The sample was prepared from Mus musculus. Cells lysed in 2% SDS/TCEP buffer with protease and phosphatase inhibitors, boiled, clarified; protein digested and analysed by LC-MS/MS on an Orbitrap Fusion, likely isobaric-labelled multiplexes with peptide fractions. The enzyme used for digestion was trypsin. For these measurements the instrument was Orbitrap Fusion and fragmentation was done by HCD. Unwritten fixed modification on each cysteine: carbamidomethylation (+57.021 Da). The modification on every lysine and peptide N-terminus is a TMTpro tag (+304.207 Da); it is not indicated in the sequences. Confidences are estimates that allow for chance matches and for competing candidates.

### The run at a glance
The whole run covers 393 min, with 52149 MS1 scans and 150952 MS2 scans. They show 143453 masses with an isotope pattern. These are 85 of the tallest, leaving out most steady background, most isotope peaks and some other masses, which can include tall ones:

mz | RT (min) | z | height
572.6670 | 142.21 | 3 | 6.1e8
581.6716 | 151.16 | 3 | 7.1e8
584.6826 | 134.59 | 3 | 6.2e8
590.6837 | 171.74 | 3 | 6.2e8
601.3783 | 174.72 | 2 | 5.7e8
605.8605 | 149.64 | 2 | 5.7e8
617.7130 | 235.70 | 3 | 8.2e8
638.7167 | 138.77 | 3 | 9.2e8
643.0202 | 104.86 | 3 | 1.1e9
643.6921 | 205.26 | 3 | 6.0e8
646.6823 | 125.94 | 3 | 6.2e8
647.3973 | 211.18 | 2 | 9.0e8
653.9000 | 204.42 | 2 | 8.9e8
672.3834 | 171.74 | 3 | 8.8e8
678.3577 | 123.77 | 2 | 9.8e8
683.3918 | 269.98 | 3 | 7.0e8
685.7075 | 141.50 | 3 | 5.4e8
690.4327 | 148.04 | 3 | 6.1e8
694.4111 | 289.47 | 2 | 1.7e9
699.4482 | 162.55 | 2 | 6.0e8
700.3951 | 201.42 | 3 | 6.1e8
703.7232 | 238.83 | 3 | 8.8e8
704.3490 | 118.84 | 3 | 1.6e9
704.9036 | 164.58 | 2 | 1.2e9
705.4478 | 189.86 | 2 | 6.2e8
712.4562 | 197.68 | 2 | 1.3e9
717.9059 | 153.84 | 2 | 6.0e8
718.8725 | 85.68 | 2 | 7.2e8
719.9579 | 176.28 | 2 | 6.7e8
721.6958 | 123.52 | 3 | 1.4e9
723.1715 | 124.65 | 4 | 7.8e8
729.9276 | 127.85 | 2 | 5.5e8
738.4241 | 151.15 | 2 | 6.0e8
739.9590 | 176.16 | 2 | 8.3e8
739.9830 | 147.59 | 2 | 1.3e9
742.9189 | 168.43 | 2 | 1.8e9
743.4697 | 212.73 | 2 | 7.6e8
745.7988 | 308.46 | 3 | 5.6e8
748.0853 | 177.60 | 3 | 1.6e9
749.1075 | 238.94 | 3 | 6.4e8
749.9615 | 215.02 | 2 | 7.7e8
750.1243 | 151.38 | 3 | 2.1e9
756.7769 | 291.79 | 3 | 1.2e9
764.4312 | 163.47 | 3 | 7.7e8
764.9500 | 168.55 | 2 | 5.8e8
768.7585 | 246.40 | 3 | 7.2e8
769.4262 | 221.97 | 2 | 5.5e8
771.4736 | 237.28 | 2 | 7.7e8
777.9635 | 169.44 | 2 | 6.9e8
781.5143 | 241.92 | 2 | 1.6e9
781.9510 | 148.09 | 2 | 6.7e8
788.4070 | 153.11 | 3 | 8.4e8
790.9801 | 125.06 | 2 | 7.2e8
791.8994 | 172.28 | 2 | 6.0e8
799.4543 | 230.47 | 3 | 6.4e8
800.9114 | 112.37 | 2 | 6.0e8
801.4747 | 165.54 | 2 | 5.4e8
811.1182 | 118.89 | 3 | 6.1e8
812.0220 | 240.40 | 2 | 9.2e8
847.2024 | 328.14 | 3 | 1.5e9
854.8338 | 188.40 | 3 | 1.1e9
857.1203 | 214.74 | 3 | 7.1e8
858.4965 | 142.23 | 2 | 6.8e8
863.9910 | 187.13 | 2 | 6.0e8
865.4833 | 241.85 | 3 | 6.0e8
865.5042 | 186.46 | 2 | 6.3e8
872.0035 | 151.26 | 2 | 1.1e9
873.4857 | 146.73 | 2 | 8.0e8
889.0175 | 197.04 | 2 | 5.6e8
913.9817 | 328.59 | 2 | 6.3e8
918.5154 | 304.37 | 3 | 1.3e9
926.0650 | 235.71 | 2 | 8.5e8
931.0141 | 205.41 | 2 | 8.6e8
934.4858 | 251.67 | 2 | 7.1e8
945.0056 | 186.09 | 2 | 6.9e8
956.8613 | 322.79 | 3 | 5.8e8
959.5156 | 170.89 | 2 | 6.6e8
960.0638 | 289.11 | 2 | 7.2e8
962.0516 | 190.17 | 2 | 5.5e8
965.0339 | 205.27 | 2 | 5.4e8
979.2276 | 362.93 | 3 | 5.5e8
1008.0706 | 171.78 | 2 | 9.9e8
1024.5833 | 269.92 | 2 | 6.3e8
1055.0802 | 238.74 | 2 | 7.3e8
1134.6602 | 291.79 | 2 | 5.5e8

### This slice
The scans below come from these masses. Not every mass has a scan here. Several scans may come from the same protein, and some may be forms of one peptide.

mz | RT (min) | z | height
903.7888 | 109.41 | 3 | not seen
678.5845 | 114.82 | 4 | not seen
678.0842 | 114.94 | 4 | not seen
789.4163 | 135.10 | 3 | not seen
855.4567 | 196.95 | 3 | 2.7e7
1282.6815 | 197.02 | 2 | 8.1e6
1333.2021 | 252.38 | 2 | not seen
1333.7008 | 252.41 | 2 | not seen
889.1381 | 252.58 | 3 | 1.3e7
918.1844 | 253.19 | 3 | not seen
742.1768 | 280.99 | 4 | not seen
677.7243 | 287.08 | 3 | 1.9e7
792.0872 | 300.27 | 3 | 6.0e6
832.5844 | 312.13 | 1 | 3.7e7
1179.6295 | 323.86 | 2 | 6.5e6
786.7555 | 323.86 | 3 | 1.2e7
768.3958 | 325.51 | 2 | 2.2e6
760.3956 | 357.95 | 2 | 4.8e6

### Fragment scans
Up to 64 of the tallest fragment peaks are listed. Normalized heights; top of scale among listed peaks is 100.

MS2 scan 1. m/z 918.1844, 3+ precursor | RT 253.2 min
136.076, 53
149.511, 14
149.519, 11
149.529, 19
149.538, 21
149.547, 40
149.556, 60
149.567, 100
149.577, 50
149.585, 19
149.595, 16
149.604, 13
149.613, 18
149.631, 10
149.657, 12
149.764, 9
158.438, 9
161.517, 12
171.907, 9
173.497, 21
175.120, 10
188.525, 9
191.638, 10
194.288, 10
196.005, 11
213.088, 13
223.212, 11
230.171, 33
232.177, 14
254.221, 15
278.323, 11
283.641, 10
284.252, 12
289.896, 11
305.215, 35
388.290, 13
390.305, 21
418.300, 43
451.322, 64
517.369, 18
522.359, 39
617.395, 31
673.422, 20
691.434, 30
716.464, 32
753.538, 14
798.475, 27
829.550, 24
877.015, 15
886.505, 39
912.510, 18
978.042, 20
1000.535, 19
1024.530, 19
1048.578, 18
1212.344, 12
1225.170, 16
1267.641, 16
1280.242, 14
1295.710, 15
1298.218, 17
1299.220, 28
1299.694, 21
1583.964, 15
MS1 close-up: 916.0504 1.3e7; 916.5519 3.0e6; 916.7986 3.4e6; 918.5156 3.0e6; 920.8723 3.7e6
Assignment: LAQVIFDKNDSDFEAK
How sure: secure
Next best: none in contention
Identified fragments: 305.215 = whole tag, 390.305 = a1, 418.300 = b1, 451.322 = y1, 522.359 = y2, 617.395 = b3, 716.464 = b4, 798.475 = y4, 829.550 = b5, 877.015 = b10^2, 912.510 = precursor-NH3^3, 978.042 = b12^2, 1000.535 = y6

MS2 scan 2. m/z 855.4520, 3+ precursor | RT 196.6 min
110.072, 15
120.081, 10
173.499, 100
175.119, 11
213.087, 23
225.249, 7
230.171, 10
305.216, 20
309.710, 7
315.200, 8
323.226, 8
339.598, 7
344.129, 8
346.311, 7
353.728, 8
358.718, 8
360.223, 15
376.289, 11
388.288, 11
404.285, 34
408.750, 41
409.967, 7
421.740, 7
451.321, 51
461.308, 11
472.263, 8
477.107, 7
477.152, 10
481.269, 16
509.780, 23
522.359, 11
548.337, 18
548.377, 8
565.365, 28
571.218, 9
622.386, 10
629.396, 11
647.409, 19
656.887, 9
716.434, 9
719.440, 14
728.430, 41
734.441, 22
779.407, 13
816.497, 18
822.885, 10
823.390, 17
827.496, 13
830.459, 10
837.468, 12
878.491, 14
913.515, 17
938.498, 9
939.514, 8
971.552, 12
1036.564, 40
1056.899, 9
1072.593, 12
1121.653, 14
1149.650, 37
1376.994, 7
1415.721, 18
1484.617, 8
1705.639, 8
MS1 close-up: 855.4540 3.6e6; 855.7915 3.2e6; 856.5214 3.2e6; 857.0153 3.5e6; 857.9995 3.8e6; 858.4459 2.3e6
Assignment: GVSVSSGTGLPDMTGSVYNK
How sure: probable
Next best: none in contention
Identified fragments: 305.216 = whole tag, 344.129 = internal PDM, 451.321 = y1, 461.308 = b2, 548.337 = b3, 565.365 = y2, 629.396 = b4-H2O, 647.409 = b4, 716.434 = b5-H2O, 728.430 = y3, 734.441 = b5, 827.496 = y4, 878.491 = b7, 971.552 = y6, 1036.564 = b9, 1072.593 = y7, 1121.653 = a10, 1149.650 = b10, 1415.721 = y10

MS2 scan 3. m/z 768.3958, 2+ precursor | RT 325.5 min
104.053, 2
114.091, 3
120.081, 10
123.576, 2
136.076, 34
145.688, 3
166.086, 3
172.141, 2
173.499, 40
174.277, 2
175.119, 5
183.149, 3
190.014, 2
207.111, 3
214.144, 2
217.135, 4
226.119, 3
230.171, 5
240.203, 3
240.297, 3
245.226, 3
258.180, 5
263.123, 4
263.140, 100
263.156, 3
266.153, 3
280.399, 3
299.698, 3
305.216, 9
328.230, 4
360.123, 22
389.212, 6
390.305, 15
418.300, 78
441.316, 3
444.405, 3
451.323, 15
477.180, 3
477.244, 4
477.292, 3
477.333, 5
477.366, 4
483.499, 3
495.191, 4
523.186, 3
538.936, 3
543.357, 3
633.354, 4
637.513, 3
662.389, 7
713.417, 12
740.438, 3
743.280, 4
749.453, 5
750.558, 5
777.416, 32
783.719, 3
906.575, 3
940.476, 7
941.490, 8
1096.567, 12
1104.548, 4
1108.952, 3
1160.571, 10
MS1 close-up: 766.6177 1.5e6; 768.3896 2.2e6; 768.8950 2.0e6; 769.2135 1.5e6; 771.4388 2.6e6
Assignment: LPM(ox)DYYGIPF
How sure: probable
Next best: none in contention
Identified fragments: 104.053 = imm(M), 120.081 = imm(F), 136.076 = imm(Y), 166.086 = y1, 263.140 = y2, 305.216 = whole tag, 360.123 = internal PM(ox)D, 390.305 = a1, 418.300 = b1, 523.186 = internal PM(ox)DY, 662.389 = b3, 713.417 = b4-CH4SO, 777.416 = b4, 940.476 = b5, 1096.567 = b7-CH4SO, 1160.571 = b7

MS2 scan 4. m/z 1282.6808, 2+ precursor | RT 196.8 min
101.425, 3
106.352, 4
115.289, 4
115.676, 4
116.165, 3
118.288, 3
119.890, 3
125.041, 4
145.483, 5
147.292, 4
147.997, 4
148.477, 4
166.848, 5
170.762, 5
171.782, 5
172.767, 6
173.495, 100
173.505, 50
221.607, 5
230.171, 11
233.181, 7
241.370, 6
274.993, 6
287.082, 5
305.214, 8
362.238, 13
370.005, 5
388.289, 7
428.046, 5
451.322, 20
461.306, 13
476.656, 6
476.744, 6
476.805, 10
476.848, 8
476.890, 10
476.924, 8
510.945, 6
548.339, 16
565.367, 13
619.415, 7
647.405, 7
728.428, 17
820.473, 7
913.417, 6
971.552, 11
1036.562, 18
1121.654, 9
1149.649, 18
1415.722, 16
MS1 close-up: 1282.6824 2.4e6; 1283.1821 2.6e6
The same neutral mass as scan 2, at another charge and at about the same time. The peaks in common include scan 2's b4, b9, b10, y1, y2, y3, y6 and y10.
Assignment: GVSVSSGTGLPDMTGSVYNK
How sure: secure
Next best: none in contention
Identified fragments: 305.214 = whole tag, 362.238 = b1, 451.322 = y1, 461.306 = b2, 548.339 = b3, 565.367 = y2, 619.415 = a4, 647.405 = b4, 728.428 = y3, 971.552 = y6, 1036.562 = b9, 1121.654 = a10, 1149.649 = b10, 1415.722 = y10

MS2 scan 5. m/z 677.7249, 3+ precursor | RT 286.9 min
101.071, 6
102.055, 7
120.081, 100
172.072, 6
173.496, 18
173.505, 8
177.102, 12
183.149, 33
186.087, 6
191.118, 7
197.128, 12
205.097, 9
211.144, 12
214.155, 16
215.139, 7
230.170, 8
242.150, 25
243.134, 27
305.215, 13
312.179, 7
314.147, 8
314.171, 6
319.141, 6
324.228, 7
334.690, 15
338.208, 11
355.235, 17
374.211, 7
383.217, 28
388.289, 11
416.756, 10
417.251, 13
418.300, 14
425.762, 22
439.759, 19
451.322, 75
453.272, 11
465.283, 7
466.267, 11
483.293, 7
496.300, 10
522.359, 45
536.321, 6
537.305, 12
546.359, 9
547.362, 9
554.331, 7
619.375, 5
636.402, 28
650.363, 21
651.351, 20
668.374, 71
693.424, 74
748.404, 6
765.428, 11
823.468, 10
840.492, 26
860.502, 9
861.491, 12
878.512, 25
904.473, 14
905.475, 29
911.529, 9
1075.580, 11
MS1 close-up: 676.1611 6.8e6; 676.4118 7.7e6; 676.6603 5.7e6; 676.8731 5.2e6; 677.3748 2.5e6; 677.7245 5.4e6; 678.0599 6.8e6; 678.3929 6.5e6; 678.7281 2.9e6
Assignment: no reliable match

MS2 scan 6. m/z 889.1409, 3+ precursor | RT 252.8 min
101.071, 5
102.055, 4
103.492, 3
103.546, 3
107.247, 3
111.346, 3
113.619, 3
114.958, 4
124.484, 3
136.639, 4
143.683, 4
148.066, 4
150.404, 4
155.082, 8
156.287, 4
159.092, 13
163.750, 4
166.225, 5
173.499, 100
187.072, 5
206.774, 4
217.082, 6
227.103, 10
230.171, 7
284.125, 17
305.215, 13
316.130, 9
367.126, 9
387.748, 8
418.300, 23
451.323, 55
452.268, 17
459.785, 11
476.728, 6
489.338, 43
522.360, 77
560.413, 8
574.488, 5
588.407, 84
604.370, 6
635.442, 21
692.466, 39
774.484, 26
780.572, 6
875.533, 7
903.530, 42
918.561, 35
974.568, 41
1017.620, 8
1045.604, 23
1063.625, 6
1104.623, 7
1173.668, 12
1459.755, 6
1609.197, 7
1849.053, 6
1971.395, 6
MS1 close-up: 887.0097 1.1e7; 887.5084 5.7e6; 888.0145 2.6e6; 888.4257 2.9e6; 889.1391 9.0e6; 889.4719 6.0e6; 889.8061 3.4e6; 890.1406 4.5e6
Assignment: LAVWEAAQN(deam)GTDEGPEGLAK
How sure: favoured
Next best: LAVWEAAQNGTDEGPEGLAK with an M+1 precursor - outside chance
Identified fragments, assuming the first: 101.071 = imm(Q), 102.055 = imm(E), 155.082 = internal GP, 159.092 = imm(W), 187.072 = internal EG, 217.082 = internal TD, 227.103 = internal PE, 284.125 = internal EGP, 305.215 = whole tag, 316.130 = internal WE, 418.300 = b1, 451.323 = y1, 459.785 = y6^2, 489.338 = b2, 522.360 = y2, 560.413 = a3, 588.407 = b3, 635.442 = y3, 692.466 = y4, 774.484 = b4, 875.533 = a5, 903.530 = b5, 918.561 = y6, 974.568 = b6, 1045.604 = b7, 1104.623 = y8, 1173.668 = b8

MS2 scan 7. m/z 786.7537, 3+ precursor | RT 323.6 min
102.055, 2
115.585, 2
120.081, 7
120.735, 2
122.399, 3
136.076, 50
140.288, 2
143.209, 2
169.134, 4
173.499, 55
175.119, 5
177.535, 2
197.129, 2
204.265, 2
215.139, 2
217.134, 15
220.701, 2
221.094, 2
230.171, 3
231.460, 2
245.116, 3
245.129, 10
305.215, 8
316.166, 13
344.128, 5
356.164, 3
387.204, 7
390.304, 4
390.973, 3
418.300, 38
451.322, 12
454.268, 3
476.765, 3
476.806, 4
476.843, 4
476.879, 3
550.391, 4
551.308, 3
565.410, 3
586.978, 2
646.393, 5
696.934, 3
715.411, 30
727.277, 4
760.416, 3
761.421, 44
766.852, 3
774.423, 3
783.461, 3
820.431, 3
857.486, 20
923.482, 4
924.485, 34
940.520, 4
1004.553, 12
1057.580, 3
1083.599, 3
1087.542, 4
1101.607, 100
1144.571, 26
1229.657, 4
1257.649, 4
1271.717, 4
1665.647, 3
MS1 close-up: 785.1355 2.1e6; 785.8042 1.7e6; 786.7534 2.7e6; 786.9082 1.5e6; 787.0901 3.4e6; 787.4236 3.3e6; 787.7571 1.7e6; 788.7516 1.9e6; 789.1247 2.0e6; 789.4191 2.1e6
Assignment: LPMDYYGIPFAAPTALASR
How sure: secure
Next best: none in contention
Identified fragments: 120.081 = imm(F), 136.076 = imm(Y), 175.119 = y1, 217.134 = internal PF-CO, 221.094 = internal YG, 245.129 = internal PF, 305.215 = whole tag, 316.166 = y3-NH3, 344.128 = internal PMD, 387.204 = internal PFAA, 390.304 = a1, 418.300 = b1, 454.268 = internal PTALA, 551.308 = y11^2, 646.393 = b3, 715.411 = y7, 727.277 = internal PMDYYG, 761.421 = b4, 857.486 = y9, 924.485 = b5, 1004.553 = y10, 1083.599 = y11-H2O, 1087.542 = b6, 1101.607 = y11, 1144.571 = b7, 1229.657 = a8, 1257.649 = b8, 1271.717 = y13

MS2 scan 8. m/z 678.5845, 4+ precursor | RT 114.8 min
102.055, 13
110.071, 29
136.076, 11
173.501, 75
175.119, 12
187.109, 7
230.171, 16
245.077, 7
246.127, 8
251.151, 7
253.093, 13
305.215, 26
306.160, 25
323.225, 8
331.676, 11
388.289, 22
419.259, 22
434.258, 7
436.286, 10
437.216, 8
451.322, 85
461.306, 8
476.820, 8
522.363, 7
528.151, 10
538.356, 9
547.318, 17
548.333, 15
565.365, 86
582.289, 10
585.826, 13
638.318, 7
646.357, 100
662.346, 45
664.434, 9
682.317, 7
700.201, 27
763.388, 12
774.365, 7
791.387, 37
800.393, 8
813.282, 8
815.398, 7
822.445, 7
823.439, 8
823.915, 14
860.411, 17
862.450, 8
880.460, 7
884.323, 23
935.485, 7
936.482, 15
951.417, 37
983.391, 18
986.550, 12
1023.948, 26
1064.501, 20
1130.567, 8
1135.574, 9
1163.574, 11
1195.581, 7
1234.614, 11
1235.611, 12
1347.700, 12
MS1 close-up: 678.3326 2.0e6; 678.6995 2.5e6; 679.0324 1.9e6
Assignment: NQDECIVALHDCN(deam)GDVNK with an M+1 precursor
How sure: probable
Next best: none in contention
Identified fragments: 102.055 = imm(E), 110.071 = imm(H), 245.077 = internal DE, 251.151 = internal LH, 253.093 = internal HD, 305.215 = whole tag, 419.259 = b1, 437.216 = internal ALHD, 451.322 = y1, 528.151 = internal HDCN(deam), 547.318 = b2, 548.333 = y2-NH3, 565.365 = y2, 662.346 = b3, 664.434 = y3, 682.317 = y9^2, 763.388 = a4, 791.387 = b4, 800.393 = b11^2, 815.398 = y12-NH3^2, 823.915 = y12^2, 880.460 = y13^2, 951.417 = b5, 1023.948 = b15^2, 1064.501 = b6, 1135.574 = a7, 1163.574 = b7, 1234.614 = b8, 1235.611 = b8 isotope, 1347.700 = b9

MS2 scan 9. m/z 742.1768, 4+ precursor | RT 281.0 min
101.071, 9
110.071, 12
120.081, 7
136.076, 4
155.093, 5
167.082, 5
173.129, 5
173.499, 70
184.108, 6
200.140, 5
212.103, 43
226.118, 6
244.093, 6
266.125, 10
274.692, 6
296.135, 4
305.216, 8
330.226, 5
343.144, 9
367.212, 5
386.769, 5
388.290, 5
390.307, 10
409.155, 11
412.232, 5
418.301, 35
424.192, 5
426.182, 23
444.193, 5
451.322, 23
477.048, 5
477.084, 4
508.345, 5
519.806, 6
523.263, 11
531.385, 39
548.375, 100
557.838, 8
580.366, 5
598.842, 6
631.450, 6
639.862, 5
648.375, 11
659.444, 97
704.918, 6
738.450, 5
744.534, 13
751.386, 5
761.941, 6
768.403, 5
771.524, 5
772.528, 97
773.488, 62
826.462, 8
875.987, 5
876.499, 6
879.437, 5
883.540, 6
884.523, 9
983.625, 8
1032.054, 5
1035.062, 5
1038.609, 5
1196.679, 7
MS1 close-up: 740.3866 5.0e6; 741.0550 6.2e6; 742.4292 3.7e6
Assignment: LLQLPNMTVENIVSAHQPQPK
How sure: secure
Next best: none in contention
Identified fragments: 101.071 = imm(Q), 110.071 = imm(H), 184.108 = internal PN-CO, 212.103 = internal PN, 226.118 = internal QP, 244.093 = internal EN, 266.125 = internal HQ, 274.692 = y2^2, 296.135 = internal SAH, 305.216 = whole tag, 343.144 = internal PNM, 390.307 = a1, 418.301 = b1, 444.193 = internal PNMT, 451.322 = y1, 519.806 = y6^2, 531.385 = b2, 548.375 = y2, 598.842 = y8^2, 631.450 = a3, 639.862 = y9-NH3^2, 648.375 = y9^2, 659.444 = b3, 704.918 = y10^2, 744.534 = a4, 761.941 = y11^2, 772.528 = b4, 773.488 = y4, 826.462 = y12^2, 884.523 = y5-NH3, 983.625 = b6, 1038.609 = y6, 1196.679 = y8

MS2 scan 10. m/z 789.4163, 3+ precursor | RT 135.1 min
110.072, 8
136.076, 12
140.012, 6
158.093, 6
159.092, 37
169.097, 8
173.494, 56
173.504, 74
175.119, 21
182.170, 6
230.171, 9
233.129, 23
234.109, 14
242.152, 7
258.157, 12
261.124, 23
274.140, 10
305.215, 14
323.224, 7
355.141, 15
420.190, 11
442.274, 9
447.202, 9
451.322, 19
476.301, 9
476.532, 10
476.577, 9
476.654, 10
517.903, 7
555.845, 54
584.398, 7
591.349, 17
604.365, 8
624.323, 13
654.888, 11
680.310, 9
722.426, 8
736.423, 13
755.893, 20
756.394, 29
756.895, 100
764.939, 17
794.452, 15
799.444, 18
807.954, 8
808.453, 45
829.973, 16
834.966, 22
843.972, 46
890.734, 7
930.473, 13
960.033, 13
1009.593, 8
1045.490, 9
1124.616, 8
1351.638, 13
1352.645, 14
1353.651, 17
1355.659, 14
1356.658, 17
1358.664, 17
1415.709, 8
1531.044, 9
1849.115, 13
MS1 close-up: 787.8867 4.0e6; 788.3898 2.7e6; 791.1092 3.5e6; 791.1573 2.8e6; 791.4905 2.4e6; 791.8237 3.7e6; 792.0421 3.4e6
Assignment: SQASKPTYGSAPYWTN
How sure: secure
Next best: none in contention
Identified fragments: 136.076 = imm(Y), 159.092 = imm(W), 234.109 = y2, 305.215 = whole tag, 420.190 = y3, 447.202 = internal PYW, 555.845 = b5^2, 591.349 = b3, 604.365 = b6^2, 654.888 = b7^2, 680.310 = y5, 736.423 = b8^2, 764.939 = b9^2, 799.444 = b10-H2O^2, 808.453 = b10^2, 834.966 = b11-H2O^2, 843.972 = b11^2

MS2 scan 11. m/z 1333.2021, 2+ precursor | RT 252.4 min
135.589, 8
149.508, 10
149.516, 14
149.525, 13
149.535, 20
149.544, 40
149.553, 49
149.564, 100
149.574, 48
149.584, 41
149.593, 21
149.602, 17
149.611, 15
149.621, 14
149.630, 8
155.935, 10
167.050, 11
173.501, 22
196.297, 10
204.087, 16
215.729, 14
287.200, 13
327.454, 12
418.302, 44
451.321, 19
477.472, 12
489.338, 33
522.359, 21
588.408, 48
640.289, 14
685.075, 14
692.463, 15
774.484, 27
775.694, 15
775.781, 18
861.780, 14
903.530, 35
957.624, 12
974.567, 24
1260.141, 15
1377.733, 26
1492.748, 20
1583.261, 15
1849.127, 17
Assignment: LAVWEAAQN(deam)GTDEGPEGLAK
How sure: probable
Next best: none in contention
Identified fragments: 418.302 = b1, 451.321 = y1, 489.338 = b2, 522.359 = y2, 588.408 = b3, 692.463 = y4, 774.484 = b4, 903.530 = b5, 974.567 = b6, 1377.733 = y11, 1492.748 = y12

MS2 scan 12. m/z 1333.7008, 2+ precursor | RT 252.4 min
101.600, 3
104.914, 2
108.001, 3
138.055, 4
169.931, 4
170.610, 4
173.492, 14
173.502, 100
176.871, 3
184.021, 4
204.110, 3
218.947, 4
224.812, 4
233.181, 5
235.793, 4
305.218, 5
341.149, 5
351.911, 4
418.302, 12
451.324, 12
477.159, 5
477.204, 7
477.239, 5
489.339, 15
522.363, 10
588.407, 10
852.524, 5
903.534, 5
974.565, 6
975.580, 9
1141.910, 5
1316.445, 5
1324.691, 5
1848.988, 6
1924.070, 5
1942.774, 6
Assignment: LAVWEAAQN(deam)GTDEGPEGLAK with an M+1 precursor
How sure: favoured
Next best: LAVWEAAQ(deam)NGTDEGPEGLAK with an M+1 precursor - outside chance
Identified fragments, assuming the first: 305.218 = whole tag, 341.149 = internal GPEG, 418.302 = b1, 451.324 = y1, 489.339 = b2, 522.363 = y2, 588.407 = b3, 903.534 = b5, 974.565 = b6, 975.580 = y7, 1324.691 = precursor-NH3^2

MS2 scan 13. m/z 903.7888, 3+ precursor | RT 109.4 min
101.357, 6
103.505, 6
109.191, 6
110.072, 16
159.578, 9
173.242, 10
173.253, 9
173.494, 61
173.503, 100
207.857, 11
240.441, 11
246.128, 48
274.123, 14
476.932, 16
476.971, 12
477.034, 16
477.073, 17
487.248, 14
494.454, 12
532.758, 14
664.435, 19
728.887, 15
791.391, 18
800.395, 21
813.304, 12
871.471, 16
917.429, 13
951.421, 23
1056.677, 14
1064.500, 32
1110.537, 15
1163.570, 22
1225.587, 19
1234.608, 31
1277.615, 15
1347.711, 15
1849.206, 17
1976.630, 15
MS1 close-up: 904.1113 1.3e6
Assignment: NQDECIVALHDCNGDVNK
How sure: probable
Next best: none in contention
Identified fragments: 110.072 = imm(H), 664.435 = y3, 791.391 = b4, 800.395 = b11^2, 951.421 = b5, 1064.500 = b6, 1163.570 = b7, 1225.587 = y8, 1234.608 = b8, 1347.711 = b9

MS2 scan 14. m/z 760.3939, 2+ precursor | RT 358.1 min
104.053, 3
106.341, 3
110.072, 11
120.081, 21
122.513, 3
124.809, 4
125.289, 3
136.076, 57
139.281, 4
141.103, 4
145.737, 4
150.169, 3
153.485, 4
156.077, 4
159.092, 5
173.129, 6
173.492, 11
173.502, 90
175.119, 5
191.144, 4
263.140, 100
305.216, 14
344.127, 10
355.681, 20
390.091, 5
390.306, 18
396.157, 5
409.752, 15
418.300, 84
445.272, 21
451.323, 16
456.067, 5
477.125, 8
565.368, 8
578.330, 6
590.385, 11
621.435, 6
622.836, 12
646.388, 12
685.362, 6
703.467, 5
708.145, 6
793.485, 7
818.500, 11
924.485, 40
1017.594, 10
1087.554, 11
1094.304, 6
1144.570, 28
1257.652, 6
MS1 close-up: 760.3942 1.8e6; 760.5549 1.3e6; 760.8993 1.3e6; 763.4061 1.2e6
Against scan 3, this peptide measures about 16.00 Da lighter. The peaks in common include that scan's b1 and y2. Shifted by that mass: scan 3's b3 to 646.388, b5 to 924.485, b7 to 1144.570.
Assignment: LPMDYYGIPF
How sure: secure
Next best: none in contention
Identified fragments: 104.053 = imm(M), 120.081 = imm(F), 136.076 = imm(Y), 263.140 = y2, 305.216 = whole tag, 344.127 = internal PMD, 390.306 = a1, 418.300 = b1, 646.388 = b3, 924.485 = b5, 1087.554 = b6, 1144.570 = b7, 1257.652 = b8

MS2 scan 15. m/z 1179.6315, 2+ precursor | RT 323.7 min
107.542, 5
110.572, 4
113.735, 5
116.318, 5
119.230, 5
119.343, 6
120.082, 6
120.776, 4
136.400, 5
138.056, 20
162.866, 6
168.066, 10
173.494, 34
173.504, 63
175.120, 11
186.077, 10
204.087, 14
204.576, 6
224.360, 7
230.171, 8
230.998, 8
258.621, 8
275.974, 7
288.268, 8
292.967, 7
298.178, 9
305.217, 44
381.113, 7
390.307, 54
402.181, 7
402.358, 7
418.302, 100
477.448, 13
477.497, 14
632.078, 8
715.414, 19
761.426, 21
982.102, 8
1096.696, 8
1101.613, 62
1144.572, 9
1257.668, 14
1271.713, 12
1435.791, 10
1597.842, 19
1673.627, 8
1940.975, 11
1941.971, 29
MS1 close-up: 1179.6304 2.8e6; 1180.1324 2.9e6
Same neutral mass as scan 7, at another charge and at about the same time. The peaks in common include scan 7's b1, b4, b7, b8, y1, y7, y11 and y13.
Assignment: LPMDYYGIPFAAPTALASR
How sure: probable
Next best: none in contention
Identified fragments: 120.082 = imm(F), 175.120 = y1, 305.217 = whole tag, 390.307 = a1, 418.302 = b1, 715.414 = y7, 761.426 = b4, 1101.613 = y11, 1144.572 = b7, 1257.668 = b8, 1271.713 = y13, 1597.842 = y15, 1940.975 = y18

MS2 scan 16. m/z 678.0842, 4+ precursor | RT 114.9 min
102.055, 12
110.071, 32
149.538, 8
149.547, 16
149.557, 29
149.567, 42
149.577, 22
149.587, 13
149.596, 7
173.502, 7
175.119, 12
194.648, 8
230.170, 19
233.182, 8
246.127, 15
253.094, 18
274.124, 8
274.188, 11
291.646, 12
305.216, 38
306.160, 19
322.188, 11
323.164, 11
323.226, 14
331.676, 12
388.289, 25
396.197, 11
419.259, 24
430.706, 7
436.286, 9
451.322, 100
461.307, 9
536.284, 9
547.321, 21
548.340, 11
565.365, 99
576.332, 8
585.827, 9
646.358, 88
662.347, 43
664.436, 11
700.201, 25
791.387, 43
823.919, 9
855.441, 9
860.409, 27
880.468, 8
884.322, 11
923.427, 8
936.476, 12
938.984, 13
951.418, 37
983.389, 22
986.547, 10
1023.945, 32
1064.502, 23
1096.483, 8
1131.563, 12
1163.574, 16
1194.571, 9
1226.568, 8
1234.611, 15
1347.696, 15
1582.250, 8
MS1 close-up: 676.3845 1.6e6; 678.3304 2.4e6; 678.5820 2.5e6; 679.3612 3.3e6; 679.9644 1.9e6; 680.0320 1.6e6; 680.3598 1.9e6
The same neutral mass as scan 13, at another charge, but 6 min later. Shared peaks include scan 13's b4, b5, b6, b7, b8, b9 and y3.
Assignment: NQDECIVALHDCNGDVNK
How sure: secure
Next best: none in contention
Identified fragments: 102.055 = imm(E), 110.071 = imm(H), 305.216 = whole tag, 322.188 = internal ALH, 419.259 = b1, 451.322 = y1, 547.321 = b2, 548.340 = y2-NH3, 565.365 = y2, 662.347 = b3, 664.436 = y3, 791.387 = b4, 923.427 = a5, 951.418 = b5, 1064.502 = b6, 1163.574 = b7, 1234.611 = b8, 1347.696 = b9

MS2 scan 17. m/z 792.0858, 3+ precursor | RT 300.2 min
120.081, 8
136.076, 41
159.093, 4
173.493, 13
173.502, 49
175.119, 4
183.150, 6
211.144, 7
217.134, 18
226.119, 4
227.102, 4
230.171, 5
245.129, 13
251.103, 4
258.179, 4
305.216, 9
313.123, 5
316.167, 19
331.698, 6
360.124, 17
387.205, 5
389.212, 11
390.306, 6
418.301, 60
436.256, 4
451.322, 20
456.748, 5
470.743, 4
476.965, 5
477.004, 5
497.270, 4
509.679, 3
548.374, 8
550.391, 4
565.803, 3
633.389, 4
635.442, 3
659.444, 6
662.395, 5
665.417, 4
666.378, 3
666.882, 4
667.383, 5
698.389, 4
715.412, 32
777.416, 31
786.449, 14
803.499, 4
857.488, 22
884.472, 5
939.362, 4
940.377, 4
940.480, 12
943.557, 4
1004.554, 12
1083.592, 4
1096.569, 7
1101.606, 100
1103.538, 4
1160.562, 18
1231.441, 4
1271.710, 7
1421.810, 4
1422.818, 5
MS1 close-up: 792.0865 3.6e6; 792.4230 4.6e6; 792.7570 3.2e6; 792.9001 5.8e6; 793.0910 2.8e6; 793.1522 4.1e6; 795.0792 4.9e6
Compared with scan 15, this peptide measures about 15.99 Da heavier. Shared peaks include scan 15's b1, y1, y7, y11 and y13. Shifted by that mass: that scan's b4 to 777.416, b7 to 1160.562.
Assignment: LPM(ox)DYYGIPFAAPTALASR
How sure: secure
Next best: none in contention
Identified fragments: 120.081 = imm(F), 136.076 = imm(Y), 175.119 = y1, 183.150 = internal IP-CO, 211.144 = internal IP, 217.134 = internal PF-CO, 245.129 = internal PF, 305.216 = whole tag, 316.167 = y3-NH3, 360.124 = internal PM(ox)D, 387.205 = internal PFAA, 390.306 = a1, 418.301 = b1, 662.395 = b3, 698.389 = y7-NH3, 715.412 = y7, 777.416 = b4, 786.449 = y8, 857.488 = y9, 940.480 = b5, 1004.554 = y10, 1083.592 = y11-H2O, 1096.569 = b7-CH4SO, 1101.606 = y11, 1103.538 = b6, 1160.562 = b7, 1271.710 = y13

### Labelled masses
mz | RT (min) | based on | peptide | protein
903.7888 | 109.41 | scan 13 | NQDECIVALHDCNGDVNK | Ubap2
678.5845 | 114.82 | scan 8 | NQDECIVALHDCN(deam)GDVNK with an M+1 precursor | Ubap2
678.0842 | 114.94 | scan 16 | NQDECIVALHDCNGDVNK | Ubap2
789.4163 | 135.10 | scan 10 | SQASKPTYGSAPYWTN | Ubap2
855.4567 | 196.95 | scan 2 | GVSVSSGTGLPDMTGSVYNK | Ubap2
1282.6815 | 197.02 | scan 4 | GVSVSSGTGLPDMTGSVYNK | Ubap2
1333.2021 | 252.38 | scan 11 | LAVWEAAQN(deam)GTDEGPEGLAK | Ubap2
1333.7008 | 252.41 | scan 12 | LAVWEAAQN(deam)GTDEGPEGLAK with an M+1 precursor (uncertain) | Ubap2
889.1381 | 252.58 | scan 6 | LAVWEAAQN(deam)GTDEGPEGLAK (uncertain) | Ubap2
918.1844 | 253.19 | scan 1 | LAQVIFDKNDSDFEAK | Ubap2
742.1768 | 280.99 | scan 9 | LLQLPNMTVENIVSAHQPQPK | Ubap2
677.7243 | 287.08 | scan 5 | no label | -
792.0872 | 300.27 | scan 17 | LPM(ox)DYYGIPFAAPTALASR | Ubap2
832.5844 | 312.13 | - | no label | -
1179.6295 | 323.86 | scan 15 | LPMDYYGIPFAAPTALASR | Ubap2
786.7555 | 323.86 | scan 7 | LPMDYYGIPFAAPTALASR | Ubap2
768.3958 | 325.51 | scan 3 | LPM(ox)DYYGIPF | Ubap2
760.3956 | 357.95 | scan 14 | LPMDYYGIPF | Ubap2

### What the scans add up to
- Scans 1, 2, 3, 4, 6, 7, 8, 9, 10, 11, 12, 13, 14, 15, 16 and 17: 8 peptides of Ubiquitin-associated protein 2 (Ubap2, Q91VX2). These scans cover residues 41-56, 67-84, 212-231, 481-501, 849-867, 1016-1035 and 1117-1132 of its 1132 residues.